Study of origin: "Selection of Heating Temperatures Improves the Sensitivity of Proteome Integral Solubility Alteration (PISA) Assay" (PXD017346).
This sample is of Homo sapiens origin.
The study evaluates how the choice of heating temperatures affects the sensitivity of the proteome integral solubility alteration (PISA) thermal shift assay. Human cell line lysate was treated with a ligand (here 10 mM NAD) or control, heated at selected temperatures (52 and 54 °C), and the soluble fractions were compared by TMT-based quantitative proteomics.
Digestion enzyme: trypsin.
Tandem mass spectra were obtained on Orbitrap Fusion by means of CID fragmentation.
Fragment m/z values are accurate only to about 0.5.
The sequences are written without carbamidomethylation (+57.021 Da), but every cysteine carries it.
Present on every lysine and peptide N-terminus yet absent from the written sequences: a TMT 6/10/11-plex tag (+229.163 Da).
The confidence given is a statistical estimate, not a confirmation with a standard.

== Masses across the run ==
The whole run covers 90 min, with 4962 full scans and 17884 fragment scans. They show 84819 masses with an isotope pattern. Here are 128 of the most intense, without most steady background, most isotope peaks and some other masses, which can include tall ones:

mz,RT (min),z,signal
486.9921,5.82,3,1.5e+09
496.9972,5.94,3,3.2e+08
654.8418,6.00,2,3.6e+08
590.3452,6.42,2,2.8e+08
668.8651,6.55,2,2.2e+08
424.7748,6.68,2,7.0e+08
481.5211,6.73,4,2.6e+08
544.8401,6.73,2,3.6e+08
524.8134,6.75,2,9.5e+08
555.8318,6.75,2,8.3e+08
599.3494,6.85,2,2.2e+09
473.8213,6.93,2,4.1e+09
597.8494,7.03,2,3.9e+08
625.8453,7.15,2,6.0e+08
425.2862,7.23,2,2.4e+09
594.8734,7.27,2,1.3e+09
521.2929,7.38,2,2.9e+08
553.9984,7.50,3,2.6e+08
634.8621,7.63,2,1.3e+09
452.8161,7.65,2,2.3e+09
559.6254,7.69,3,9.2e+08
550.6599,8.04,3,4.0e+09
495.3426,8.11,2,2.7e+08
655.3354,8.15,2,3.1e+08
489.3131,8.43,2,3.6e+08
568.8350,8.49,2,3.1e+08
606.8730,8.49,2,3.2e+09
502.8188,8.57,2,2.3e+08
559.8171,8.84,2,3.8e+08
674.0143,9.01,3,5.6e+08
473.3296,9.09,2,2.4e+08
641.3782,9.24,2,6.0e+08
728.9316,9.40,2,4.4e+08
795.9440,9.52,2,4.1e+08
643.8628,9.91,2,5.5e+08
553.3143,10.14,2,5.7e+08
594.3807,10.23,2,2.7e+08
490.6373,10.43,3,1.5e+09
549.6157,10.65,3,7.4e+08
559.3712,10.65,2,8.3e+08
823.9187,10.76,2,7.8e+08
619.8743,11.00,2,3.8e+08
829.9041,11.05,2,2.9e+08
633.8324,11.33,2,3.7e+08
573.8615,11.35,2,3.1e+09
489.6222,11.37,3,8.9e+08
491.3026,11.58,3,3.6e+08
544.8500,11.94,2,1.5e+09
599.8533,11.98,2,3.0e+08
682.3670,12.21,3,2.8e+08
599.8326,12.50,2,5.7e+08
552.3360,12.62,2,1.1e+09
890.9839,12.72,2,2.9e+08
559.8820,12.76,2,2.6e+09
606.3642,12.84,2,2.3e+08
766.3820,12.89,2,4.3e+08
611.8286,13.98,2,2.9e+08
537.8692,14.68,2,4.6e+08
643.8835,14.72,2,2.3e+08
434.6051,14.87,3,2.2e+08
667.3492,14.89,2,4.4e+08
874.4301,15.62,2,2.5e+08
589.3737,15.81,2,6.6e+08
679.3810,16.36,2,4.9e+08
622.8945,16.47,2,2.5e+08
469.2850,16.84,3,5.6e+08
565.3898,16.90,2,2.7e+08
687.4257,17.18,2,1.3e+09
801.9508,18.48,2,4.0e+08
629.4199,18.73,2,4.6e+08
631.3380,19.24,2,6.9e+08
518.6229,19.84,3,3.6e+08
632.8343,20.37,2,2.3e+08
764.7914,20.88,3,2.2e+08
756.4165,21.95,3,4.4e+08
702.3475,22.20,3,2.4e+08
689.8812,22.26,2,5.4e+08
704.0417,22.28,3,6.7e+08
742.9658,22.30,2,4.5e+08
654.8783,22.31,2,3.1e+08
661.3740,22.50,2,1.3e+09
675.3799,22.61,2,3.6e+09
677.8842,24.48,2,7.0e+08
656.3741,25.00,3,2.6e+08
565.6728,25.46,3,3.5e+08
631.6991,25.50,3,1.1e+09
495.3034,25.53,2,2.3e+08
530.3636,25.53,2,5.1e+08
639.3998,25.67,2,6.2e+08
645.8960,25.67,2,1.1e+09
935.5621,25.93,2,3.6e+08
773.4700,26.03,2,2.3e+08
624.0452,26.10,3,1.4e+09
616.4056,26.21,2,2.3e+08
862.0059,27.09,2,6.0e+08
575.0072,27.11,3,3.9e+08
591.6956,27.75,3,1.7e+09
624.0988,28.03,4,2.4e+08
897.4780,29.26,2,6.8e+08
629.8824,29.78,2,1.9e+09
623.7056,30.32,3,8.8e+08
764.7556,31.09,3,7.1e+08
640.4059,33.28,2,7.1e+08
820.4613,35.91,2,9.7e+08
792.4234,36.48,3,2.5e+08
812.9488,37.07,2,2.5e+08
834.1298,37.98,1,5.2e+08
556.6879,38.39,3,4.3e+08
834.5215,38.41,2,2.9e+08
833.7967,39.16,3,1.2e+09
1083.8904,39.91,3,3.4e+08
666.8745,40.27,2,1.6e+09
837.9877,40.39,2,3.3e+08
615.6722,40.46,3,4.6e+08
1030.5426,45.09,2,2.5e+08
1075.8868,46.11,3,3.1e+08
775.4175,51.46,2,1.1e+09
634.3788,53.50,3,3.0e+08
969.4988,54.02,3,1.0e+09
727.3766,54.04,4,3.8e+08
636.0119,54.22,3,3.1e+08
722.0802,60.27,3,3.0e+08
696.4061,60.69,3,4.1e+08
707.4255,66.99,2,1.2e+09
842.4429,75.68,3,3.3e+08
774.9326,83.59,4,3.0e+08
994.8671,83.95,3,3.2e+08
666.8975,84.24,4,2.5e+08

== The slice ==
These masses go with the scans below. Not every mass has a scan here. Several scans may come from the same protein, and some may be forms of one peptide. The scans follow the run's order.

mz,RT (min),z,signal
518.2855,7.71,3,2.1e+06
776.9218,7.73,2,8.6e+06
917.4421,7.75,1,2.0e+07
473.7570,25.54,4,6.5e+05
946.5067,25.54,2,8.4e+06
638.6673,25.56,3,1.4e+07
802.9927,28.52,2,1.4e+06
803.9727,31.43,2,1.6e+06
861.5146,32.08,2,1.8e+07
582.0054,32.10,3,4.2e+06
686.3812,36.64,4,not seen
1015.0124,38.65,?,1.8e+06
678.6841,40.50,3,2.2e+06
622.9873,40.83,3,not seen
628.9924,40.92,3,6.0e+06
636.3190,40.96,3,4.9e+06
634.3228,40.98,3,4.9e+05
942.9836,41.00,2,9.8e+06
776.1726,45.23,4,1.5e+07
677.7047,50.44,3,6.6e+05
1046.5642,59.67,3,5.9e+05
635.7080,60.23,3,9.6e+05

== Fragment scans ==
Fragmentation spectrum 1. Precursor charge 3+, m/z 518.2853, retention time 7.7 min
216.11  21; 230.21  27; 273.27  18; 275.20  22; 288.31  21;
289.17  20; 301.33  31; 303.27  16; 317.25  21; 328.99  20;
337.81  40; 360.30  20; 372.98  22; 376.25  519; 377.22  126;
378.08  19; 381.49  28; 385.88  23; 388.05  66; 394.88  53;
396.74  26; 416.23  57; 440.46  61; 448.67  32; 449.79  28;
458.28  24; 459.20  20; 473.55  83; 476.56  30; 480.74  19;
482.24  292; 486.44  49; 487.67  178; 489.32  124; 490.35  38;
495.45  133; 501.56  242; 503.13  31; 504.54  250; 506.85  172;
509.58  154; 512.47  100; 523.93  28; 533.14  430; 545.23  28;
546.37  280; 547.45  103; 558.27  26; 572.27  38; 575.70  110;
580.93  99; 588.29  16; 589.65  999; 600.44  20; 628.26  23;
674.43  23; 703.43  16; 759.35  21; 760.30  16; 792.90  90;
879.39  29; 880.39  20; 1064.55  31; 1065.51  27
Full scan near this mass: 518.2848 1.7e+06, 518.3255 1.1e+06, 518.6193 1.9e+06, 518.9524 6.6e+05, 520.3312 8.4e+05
Sequence: DISSCSQGIK - very strong, 99%
From: TBC1 domain family member 4 (TBC1D4, O60343)
Ion assignments:
- a1, 317.25
- y4++, 337.81
- y1, 376.25
- y1 isotope, 377.22
- y5++, 381.49
- b5++, 396.74
- b2, 458.28
- y2, 489.32
- y2 isotope, 490.35
- b7-H2O++, 495.45
- b7++ or y7++, 504.54
- precursor-H2O+++, 512.47
- b8++, 533.14
- b3, 545.23
- y3, 546.37
- y3 isotope, 547.45
- b9++, 589.65
- y4, 674.43
- b6, 879.39
- b6 isotope, 880.39
- b8, 1064.55

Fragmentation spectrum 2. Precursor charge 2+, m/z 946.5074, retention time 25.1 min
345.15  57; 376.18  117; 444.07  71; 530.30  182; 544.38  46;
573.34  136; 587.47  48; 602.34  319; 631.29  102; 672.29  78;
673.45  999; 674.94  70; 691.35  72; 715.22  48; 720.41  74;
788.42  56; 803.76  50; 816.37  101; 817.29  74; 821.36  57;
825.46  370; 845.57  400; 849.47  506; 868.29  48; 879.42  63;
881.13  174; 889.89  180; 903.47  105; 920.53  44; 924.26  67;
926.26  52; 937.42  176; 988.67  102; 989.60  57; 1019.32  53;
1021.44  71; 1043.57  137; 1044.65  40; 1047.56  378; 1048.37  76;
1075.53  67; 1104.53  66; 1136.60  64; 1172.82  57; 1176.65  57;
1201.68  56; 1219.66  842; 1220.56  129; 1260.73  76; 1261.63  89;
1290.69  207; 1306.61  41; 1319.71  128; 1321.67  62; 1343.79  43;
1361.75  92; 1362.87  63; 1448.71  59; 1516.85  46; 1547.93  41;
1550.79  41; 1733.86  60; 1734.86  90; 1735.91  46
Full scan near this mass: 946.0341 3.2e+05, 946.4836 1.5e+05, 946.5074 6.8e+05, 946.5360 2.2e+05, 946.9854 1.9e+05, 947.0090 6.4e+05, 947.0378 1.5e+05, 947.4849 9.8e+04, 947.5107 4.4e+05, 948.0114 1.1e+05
Sequence: DVEFEVVGDAPEK - very strong, 99%
From: SUMO-activating enzyme subunit 2 (UBA2, Q9UBT2)
Ion assignments:
- b1, 345.15
- y1, 376.18
- b3, 573.34
- y3, 602.34
- y4, 673.45
- b4, 720.41
- y5, 788.42
- a5, 821.36
- y6, 845.57
- b5, 849.47
- a6, 920.53
- precursor-H2O++, 937.42
- y8, 1043.57
- y8 isotope, 1044.65
- b7, 1047.56
- b7 isotope, 1048.37
- b8, 1104.53
- b9-H2O, 1201.68
- b9, 1219.66
- b9 isotope, 1220.56
- b10, 1290.69
- y10, 1319.71
- y11, 1448.71
- b12, 1516.85
- y12, 1547.93

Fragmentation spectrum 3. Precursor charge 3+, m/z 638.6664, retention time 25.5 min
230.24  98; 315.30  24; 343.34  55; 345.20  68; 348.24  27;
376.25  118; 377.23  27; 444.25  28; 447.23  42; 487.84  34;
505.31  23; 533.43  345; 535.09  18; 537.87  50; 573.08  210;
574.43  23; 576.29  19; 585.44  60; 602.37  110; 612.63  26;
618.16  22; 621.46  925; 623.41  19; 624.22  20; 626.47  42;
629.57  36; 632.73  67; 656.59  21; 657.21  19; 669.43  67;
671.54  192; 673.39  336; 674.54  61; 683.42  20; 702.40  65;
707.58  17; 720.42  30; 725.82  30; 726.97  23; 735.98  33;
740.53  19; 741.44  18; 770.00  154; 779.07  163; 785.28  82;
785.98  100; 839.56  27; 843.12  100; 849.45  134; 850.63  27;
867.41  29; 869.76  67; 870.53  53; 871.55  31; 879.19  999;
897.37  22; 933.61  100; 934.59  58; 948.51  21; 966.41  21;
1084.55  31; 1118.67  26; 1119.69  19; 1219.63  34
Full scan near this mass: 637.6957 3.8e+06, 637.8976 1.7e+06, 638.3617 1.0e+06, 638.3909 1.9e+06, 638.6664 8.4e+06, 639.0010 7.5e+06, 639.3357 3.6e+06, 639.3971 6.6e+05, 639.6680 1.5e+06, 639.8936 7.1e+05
Relative to scan 2, this peptide measures about 21.98 Da heavier. The peaks in common include that scan's b1, b4, b5, y1, y3 and y4. Shifted by that mass: scan 2's y6 to 867.41.
Sequence: DVEFEVVGDAPEK with a sodium ion in place of a proton (+21.982 Da); the site is not settled - strong, 90%
From: SUMO-activating enzyme subunit 2 (UBA2, Q9UBT2)
Ion assignments:
- b1, 345.20
- y1, 376.25
- y1 isotope, 377.23
- b2, 444.25
- y2, 505.31
- y8++, 533.43
- y3, 602.37
- b9++, 621.46
- y10++, 671.54
- y4, 673.39
- y4 isotope, 674.54
- b4-H2O, 702.40
- b4, 720.42
- y11++, 735.98
- b12++, 770.00
- y12++, 785.28
- b5, 849.45
- b5 isotope, 850.63
- y6, 867.41
- b6, 948.51
- y7, 966.41

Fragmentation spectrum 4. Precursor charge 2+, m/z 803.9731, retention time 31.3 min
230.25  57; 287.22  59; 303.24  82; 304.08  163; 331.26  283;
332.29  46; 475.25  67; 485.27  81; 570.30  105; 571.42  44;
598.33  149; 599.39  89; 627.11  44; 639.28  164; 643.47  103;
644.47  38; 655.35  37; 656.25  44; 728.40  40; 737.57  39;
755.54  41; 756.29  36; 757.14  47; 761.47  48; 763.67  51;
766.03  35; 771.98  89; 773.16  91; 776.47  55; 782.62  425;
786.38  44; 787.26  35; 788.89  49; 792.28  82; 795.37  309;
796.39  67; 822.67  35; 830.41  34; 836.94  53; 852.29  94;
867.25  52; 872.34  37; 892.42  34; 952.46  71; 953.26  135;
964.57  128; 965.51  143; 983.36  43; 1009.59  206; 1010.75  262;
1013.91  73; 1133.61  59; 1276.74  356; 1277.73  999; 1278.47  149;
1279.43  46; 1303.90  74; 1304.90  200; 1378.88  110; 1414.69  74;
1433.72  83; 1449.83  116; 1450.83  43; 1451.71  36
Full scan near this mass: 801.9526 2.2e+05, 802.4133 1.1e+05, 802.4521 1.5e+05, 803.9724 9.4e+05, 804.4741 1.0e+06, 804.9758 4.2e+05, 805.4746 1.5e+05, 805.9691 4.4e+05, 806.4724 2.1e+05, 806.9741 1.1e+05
Sequence: TPGIGPVLPLEER - very strong, 99%
From: FYVE, RhoGEF and PH domain-containing protein 4 (FGD4, Q96M96)
Ion assignments:
- y2-NH3, 287.22
- a1, 303.24
- y2, 304.08
- b1, 331.26
- b3, 485.27
- a4, 570.30
- b4, 598.33
- y12++, 639.28
- y5, 643.47
- y5 isotope, 644.47
- b5, 655.35
- precursor-H2O++, 795.37
- y8, 952.46
- b8, 964.57
- y9, 1009.59
- y12, 1276.74
- b11, 1303.90

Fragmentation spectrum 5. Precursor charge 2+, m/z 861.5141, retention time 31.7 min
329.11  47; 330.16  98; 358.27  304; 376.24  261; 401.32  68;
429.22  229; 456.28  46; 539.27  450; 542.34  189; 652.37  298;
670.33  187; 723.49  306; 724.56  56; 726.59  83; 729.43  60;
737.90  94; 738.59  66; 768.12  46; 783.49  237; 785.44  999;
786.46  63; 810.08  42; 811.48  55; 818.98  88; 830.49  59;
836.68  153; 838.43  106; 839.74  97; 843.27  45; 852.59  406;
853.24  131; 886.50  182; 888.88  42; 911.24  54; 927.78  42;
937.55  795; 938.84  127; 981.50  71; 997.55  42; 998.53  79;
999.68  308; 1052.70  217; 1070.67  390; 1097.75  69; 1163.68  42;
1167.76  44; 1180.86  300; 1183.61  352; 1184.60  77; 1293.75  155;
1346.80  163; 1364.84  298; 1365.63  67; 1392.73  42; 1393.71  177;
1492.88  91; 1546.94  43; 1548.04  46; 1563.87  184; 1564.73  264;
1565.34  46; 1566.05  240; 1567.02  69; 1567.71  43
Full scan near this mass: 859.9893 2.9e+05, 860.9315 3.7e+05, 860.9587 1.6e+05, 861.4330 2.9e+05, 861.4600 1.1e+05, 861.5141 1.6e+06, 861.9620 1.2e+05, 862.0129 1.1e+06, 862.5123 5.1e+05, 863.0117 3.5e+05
Sequence: QALQDTLALYK - very strong, 99%
From: Spectrin beta chain, non-erythrocytic 1 (SPTBN1, Q01082)
Ion assignments:
- a1, 330.16
- b1, 358.27
- y1, 376.24
- a2, 401.32
- b2, 429.22
- y2, 539.27
- b3, 542.34
- b4-H2O or y3, 652.37
- b4, 670.33
- y4, 723.49
- y4 isotope, 724.56
- b5, 785.44
- b5 isotope, 786.46
- y5, 836.68
- precursor-H2O++, 852.59
- b6, 886.50
- y6, 937.55
- b7-H2O, 981.50
- b7, 999.68
- y7, 1052.70
- b8, 1070.67
- y8-NH3, 1163.68
- y8, 1180.86
- b9, 1183.61
- b9 isotope, 1184.60
- y9, 1293.75
- b10, 1346.80
- y10, 1364.84

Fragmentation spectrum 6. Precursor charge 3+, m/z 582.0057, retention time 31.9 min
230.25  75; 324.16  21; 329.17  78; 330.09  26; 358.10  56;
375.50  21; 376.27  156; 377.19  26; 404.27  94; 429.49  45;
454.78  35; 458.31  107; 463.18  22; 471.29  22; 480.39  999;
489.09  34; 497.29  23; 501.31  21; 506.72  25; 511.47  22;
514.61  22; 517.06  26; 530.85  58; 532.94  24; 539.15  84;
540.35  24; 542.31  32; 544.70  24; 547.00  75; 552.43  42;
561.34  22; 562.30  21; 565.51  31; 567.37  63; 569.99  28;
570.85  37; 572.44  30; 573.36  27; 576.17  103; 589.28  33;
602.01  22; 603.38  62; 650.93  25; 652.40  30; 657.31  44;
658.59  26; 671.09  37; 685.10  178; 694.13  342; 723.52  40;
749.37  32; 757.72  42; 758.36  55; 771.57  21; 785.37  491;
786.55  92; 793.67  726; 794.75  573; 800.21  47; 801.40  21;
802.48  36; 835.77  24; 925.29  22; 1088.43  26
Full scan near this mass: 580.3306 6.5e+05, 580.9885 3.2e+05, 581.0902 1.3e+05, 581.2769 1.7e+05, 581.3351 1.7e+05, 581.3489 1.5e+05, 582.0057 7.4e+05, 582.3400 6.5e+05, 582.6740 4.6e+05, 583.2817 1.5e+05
Sequence: none found

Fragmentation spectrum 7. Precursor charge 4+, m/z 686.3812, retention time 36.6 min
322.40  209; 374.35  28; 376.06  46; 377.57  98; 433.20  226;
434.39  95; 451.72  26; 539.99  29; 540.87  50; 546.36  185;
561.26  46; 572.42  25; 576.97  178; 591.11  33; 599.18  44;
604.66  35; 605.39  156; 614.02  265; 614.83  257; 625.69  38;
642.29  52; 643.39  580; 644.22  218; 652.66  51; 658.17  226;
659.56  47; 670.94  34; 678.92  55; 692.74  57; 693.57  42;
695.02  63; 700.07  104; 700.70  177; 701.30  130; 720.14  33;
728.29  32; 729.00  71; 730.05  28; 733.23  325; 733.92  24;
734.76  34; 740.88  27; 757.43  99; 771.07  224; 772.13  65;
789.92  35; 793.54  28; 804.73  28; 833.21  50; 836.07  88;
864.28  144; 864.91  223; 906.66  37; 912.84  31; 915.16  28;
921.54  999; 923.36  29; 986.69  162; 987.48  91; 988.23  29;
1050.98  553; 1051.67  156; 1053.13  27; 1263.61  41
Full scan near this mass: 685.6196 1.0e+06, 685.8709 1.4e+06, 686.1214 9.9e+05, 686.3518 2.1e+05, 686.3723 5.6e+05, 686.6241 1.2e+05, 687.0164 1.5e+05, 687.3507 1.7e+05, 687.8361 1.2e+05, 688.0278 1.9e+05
Sequence: STEIFQAHIQASQGIMQPLGK - very strong, 99%
From: Polyphosphoinositide phosphatase (FIG4, Q92562)
Ion assignments:
- y4++, 322.40
- y2, 433.20
- y6++, 451.72
- y3, 546.36
- b8++, 572.42
- b4-H2O, 642.29
- y4, 643.39
- b10++, 692.74
- b11++, 728.29
- y18+++ or b18+++, 733.23
- b13++, 836.07
- b14++, 864.91
- b16++, 986.69
- b17++, 1050.98

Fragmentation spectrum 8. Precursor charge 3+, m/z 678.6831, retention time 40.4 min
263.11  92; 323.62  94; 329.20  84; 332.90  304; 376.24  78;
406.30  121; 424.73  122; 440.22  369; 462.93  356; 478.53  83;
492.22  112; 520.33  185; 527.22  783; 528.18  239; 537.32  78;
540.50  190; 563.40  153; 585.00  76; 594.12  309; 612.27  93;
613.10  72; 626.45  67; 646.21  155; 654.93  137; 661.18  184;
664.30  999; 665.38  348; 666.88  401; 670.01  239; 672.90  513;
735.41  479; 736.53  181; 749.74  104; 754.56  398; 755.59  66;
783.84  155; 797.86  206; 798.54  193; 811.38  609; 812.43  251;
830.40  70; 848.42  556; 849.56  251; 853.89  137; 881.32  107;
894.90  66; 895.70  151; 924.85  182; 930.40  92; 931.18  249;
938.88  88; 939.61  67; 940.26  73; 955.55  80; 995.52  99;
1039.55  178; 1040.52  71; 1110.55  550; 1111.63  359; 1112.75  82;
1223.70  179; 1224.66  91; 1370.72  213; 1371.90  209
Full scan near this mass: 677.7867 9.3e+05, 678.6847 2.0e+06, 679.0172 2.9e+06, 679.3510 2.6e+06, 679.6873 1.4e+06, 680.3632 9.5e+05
Sequence: VYADGIFDLFHSGHAR - very strong, 99%
From: Choline-phosphate cytidylyltransferase A (PCYT1A, P49585) (or a close relative)
Ion assignments:
- b1, 329.20
- y6++, 332.90
- y7++, 406.30
- b6++, 424.73
- y4, 440.22
- y8++, 462.93
- b2, 492.22
- y9++, 520.33
- y5, 527.22
- y5 isotope, 528.18
- b3, 563.40
- y10-H2O++, 585.00
- y10++, 594.12
- b9++, 612.27
- y6-H2O, 646.21
- y6, 664.30
- y6 isotope, 665.38
- y12-H2O++, 670.01
- precursor-H2O+++, 672.90
- b5, 735.41
- b11++, 754.56
- b12++, 797.86
- y7, 811.38
- y7 isotope, 812.43
- b6-H2O, 830.40
- b6, 848.42
- b6 isotope, 849.56
- y15++, 853.89
- b14++, 894.90
- b15++, 930.40
- b7, 995.52
- y9, 1039.55
- y9 isotope, 1040.52
- b8, 1110.55
- b8 isotope, 1111.63
- b9, 1223.70
- b9 isotope, 1224.66
- b10, 1370.72
- b10 isotope, 1371.90

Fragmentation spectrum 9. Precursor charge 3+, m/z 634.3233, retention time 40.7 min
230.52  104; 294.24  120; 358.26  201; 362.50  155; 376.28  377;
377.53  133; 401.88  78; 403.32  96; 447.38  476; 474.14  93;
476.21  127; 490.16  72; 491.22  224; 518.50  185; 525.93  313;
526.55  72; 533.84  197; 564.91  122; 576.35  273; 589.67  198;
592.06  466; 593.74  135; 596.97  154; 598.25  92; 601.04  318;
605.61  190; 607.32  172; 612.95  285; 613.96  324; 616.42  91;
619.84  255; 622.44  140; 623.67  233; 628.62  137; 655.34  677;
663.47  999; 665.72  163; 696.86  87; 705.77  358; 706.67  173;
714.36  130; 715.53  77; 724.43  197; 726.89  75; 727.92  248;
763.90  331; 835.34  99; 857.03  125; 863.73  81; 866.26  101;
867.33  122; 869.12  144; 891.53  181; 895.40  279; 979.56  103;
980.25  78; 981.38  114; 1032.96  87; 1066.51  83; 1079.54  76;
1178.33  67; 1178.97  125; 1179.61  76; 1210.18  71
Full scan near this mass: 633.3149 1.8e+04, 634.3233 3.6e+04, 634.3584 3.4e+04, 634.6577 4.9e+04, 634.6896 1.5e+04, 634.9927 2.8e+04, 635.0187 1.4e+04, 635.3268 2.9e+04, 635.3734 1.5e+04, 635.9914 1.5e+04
Sequence: EMDNFLAQM[Oxidation]EAK - very strong, 99%
From: DnaJ homolog subfamily C member 9 (DNAJC9, Q8WXX5)
Ion assignments:
- y1-H2O, 358.26
- y4++, 362.50
- y1, 376.28
- y2, 447.38
- y7++, 518.50
- b7++, 525.93
- y3, 576.35
- b8++, 589.67
- y8++, 592.06
- precursor-H2O+++, 628.62
- b9++, 663.47
- b10++, 727.92
- b5, 866.26
- b6, 979.56

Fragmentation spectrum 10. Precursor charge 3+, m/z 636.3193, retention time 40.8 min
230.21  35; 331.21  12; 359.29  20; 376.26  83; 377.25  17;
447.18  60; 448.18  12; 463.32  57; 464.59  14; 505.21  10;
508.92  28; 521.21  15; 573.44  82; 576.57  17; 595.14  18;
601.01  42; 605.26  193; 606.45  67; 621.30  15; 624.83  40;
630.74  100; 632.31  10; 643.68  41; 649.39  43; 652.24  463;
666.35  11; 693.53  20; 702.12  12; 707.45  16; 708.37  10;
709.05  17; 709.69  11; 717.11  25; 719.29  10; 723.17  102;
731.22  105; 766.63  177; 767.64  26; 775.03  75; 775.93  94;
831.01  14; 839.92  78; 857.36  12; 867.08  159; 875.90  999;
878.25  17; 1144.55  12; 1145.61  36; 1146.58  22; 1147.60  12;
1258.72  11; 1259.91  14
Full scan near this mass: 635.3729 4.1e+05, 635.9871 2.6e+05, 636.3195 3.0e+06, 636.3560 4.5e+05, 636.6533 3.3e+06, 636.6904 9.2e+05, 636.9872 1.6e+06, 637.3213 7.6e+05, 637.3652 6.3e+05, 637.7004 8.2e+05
Sequence: unassigned

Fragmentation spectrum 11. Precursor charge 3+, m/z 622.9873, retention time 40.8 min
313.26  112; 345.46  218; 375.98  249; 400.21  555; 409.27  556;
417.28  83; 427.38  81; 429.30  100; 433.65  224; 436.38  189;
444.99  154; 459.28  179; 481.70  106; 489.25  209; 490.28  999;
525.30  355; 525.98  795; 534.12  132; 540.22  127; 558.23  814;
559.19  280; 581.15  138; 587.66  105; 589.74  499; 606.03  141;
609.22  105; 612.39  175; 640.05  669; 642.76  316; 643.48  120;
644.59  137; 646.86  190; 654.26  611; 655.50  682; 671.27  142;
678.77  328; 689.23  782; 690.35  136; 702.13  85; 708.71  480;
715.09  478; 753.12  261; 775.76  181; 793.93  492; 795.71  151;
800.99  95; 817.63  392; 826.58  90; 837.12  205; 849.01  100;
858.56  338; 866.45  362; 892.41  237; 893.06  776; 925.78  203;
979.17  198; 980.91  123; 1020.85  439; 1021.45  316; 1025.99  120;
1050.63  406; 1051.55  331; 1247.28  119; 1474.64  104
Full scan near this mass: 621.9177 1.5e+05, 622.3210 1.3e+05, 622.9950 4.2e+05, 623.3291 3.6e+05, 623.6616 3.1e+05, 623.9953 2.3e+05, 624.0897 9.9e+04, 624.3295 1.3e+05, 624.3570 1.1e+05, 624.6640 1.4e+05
Against scan 9, the neutral mass is about 34.01 Da lighter. The peaks in common include that scan's b5, b7++ and b8++. Moved by the same mass, divided by the ion's charge: scan 9's y4++ to 345.46.
Sequence: EMDNFLAQME[Dehydrated]AK - strong, 85%
From: DnaJ homolog subfamily C member 9 (DNAJC9, Q8WXX5)
Ion assignments:
- y4++, 345.46
- y5++, 409.27
- y2-H2O, 429.30
- y6++, 444.99
- b2 or b6++, 490.28
- b7++, 525.98
- y3, 558.23
- y3 isotope, 559.19
- b8++, 589.74
- b9++, 655.50
- y4 or y10++, 689.23
- y5, 817.63
- b5, 866.45
- b7, 1050.63
- b7 isotope, 1051.55

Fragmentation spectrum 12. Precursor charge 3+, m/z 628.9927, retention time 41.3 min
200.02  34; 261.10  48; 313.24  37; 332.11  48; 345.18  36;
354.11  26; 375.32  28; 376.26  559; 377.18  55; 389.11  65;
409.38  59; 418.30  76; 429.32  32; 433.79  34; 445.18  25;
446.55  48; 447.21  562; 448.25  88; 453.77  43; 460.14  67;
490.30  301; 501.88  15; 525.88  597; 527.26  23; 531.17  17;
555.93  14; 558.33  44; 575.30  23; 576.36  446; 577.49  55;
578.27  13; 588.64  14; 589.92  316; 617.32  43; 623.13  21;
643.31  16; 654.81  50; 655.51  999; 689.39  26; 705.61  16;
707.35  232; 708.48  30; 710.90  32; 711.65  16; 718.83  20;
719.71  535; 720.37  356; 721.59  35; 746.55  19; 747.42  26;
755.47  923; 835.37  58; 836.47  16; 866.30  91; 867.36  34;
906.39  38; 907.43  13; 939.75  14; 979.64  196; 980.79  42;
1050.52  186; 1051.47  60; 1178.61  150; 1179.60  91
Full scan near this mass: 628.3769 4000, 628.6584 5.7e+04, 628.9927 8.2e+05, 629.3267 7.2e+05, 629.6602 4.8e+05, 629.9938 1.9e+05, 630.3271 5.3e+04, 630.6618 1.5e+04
Against scan 9, the neutral mass is about 15.99 Da lighter. Recurring here: that scan's b5, b6, b7++, b8++, y1, y2 and y3. Moved by the same mass, divided by the ion's charge: scan 9's b9++ to 655.51, b10++ to 719.71.
Sequence: EMDNFLAQMEAK - very strong, 99%
From: DnaJ homolog subfamily C member 9 (DNAJC9, Q8WXX5)
Ion assignments:
- y1, 376.26
- y1 isotope, 377.18
- y5++, 418.30
- y2-H2O, 429.32
- y2, 447.21
- y2 isotope, 448.25
- y6++, 453.77
- b2 or b6++, 490.30
- b7++, 525.88
- y3-H2O, 558.33
- y3, 576.36
- y3 isotope, 577.49
- b8++, 589.92
- b9++, 655.51
- y4, 707.35
- y4 isotope, 708.48
- b10-H2O++, 710.90
- b10++, 719.71
- b11++, 755.47
- y5, 835.37
- y5 isotope, 836.47
- b5, 866.30
- b5 isotope, 867.36
- y6, 906.39
- y6 isotope, 907.43
- b6, 979.64
- b6 isotope, 980.79
- b7, 1050.52
- b7 isotope, 1051.47
- b8, 1178.61
- b8 isotope, 1179.60

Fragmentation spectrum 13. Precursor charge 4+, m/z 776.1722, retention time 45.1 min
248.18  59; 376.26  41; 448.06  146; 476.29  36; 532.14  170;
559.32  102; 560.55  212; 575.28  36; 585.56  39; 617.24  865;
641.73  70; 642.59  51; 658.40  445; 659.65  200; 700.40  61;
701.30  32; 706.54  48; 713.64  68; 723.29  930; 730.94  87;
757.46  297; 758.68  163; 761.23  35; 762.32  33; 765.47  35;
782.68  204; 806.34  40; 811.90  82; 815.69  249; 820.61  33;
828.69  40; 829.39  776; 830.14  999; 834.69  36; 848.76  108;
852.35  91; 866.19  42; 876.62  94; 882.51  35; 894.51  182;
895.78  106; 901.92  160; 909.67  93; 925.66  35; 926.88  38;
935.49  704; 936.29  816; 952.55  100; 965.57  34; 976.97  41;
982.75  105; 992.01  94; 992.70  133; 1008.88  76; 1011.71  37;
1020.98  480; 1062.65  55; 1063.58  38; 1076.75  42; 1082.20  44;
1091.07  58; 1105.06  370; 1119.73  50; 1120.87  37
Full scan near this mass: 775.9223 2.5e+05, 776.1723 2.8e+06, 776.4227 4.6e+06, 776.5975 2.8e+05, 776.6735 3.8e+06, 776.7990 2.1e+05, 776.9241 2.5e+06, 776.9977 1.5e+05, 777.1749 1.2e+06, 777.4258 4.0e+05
Sequence: VSLDNQEATIVYQPHLISVEEMK - moderate, 70%
From: Copper-transporting ATPase 1 (ATP7A, Q04656), if the peptide is right
Ion assignments:
- y1, 376.26
- y6++, 476.29
- b11++, 700.40
- y10++, 706.54
- y4, 765.47
- y12++, 852.35
- b14++, 894.51
- y13++, 901.92
- b18++, 1119.73

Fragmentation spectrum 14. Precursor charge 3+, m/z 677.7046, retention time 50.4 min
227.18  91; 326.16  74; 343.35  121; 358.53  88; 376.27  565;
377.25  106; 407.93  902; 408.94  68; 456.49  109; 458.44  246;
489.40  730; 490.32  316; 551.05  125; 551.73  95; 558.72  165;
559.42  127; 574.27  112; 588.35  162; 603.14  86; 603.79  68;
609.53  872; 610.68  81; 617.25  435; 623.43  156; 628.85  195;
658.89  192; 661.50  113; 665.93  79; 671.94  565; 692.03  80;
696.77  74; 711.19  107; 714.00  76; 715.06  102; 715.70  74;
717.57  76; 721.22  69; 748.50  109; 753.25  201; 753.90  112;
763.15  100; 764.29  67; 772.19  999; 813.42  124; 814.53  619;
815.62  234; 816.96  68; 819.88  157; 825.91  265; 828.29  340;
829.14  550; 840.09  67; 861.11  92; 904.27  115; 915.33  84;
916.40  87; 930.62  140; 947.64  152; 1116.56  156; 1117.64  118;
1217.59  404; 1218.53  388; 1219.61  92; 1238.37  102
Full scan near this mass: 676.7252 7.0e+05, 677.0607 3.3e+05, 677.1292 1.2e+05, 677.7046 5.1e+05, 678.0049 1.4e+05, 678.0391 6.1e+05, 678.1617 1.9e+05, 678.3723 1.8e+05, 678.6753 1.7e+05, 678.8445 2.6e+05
Sequence: SYTYWWTPEVIK - very strong, 99%
From: Polyphosphoinositide phosphatase (FIG4, Q92562)
Ion assignments:
- y1, 376.27
- y1 isotope, 377.25
- y5++, 407.93
- y6++, 458.44
- y2, 489.40
- y2 isotope, 490.32
- y7++, 551.73
- b6++, 558.72
- y3, 588.35
- b7++, 609.53
- precursor-H2O+++, 671.94
- y4, 717.57
- b10++, 772.19
- y5, 814.53
- y5 isotope, 815.62
- b11++, 828.29
- b6, 1116.56
- b6 isotope, 1117.64
- b7, 1217.59
- b7 isotope, 1218.53

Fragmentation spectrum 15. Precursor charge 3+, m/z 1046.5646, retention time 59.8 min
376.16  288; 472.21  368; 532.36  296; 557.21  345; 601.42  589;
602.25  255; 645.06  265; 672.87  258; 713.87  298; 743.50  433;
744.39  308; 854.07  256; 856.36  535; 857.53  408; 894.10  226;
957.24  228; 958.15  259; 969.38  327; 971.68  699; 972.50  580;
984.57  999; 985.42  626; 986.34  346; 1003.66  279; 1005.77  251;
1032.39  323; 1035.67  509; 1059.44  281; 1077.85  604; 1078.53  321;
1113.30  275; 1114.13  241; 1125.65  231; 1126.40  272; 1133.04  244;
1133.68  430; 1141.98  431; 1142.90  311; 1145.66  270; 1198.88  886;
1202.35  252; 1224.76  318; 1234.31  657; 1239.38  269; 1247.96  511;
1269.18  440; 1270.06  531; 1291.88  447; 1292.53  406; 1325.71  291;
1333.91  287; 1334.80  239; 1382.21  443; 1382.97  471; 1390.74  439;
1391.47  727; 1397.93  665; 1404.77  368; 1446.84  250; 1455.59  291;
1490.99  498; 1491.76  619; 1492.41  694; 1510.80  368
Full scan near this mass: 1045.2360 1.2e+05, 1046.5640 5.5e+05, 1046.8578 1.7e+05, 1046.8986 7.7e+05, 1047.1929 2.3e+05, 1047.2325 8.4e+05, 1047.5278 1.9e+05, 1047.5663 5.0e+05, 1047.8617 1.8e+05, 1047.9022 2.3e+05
Sequence: ELEAAIQPDTSLVSVMTVNNEIGVK + a sodium ion in place of a proton (+21.982 Da) (site open) - strong, 90%
From: Cysteine desulfurase (NFS1, Q9Y697)
Ion assignments:
- y1, 376.16
- b2, 472.21
- y3, 532.36
- b3, 601.42
- b3 isotope, 602.25
- b5, 743.50
- b6, 856.36
- b15-H2O++, 894.10
- b7, 984.57
- b7 isotope, 985.42
- y18++, 1077.85
- b19++, 1125.65
- y19++, 1141.98
- y22++, 1269.18
- y10 or y23++, 1333.91
- b24++, 1382.21
- y24++, 1390.74

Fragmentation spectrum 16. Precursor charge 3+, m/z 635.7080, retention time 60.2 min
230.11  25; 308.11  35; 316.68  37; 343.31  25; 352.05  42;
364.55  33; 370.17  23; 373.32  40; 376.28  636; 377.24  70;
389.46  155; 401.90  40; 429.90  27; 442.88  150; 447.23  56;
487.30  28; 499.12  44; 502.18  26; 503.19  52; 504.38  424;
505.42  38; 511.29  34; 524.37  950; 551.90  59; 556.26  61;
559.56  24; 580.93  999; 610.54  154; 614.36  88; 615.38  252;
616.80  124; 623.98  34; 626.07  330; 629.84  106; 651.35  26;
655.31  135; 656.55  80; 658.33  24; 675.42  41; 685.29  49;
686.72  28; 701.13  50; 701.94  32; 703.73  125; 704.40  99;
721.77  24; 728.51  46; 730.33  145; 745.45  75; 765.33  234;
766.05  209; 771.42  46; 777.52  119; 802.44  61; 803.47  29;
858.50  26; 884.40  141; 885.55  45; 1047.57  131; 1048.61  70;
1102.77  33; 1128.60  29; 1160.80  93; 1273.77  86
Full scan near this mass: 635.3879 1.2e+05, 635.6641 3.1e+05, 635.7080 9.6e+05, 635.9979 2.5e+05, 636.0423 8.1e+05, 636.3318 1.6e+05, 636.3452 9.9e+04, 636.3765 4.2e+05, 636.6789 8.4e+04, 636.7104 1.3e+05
Sequence: DPDTLLYLLQQK - very strong, 99%
From: Nuclear receptor-binding factor 2 (NRBF2, Q96F24)
Ion assignments:
- y3++, 316.68
- y4++, 373.32
- y1, 376.28
- y1 isotope, 377.24
- y5++, 429.90
- b6++, 442.88
- y2-NH3, 487.30
- y2, 504.38
- y2 isotope, 505.42
- y6++, 511.29
- b7++, 524.37
- b8++, 580.93
- y3-H2O, 614.36
- y3-NH3, 615.38
- precursor-H2O+++, 629.84
- b4, 658.33
- y4-NH3, 728.51
- y4, 745.45
- b11++, 765.33
- b5, 771.42
- y5, 858.50
- b6, 884.40
- b6 isotope, 885.55
- b7, 1047.57
- b7 isotope, 1048.61
- b8, 1160.80
- b9, 1273.77

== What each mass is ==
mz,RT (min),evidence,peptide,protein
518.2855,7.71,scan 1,DISSCSQGIK,TBC1D4
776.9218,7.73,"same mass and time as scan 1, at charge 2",DISSCSQGIK,TBC1D4
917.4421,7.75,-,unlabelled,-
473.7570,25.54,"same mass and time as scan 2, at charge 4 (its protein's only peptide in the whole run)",DVEFEVVGDAPEK,UBA2 (rests on one peptide)
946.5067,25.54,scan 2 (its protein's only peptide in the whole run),DVEFEVVGDAPEK,UBA2 (rests on one peptide)
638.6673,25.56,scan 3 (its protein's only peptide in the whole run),"DVEFEVVGDAPEK and a sodium ion in place of a proton (+21.982 Da), position not fixed by the fragments",UBA2 (rests on one peptide)
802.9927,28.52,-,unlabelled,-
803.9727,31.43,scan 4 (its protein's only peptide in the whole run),TPGIGPVLPLEER,FGD4 (rests on one peptide)
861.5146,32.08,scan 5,QALQDTLALYK,SPTBN1
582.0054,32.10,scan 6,unlabelled,-
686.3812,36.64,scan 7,STEIFQAHIQASQGIMQPLGK,FIG4
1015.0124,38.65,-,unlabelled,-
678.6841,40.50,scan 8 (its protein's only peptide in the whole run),VYADGIFDLFHSGHAR,PCYT1A (or a close relative) (rests on one peptide)
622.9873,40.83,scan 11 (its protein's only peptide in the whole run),EMDNFLAQME[Dehydrated]AK,DNAJC9 (rests on one peptide)
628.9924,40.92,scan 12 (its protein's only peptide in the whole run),EMDNFLAQMEAK,DNAJC9 (rests on one peptide)
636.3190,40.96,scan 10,unlabelled,-
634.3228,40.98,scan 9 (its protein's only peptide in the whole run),EMDNFLAQM[Oxidation]EAK,DNAJC9 (rests on one peptide)
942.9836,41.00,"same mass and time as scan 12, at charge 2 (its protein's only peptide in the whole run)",EMDNFLAQMEAK,DNAJC9 (rests on one peptide)
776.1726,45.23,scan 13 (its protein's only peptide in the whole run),VSLDNQEATIVYQPHLISVEEMK (uncertain),"ATP7A, if the peptide is right (rests on one peptide)"
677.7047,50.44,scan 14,SYTYWWTPEVIK,FIG4
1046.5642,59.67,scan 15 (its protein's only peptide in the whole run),ELEAAIQPDTSLVSVMTVNNEIGVK with a sodium ion in place of a proton (+21.982 Da); the site is not settled,NFS1 (rests on one peptide)
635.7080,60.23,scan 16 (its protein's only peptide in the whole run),DPDTLLYLLQQK,NRBF2 (rests on one peptide)

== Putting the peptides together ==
- Scans 7 and 14: 2 peptides of Polyphosphoinositide phosphatase (FIG4, Q92562). These scans cover residues 630-641 and 872-892 of its 907 residues.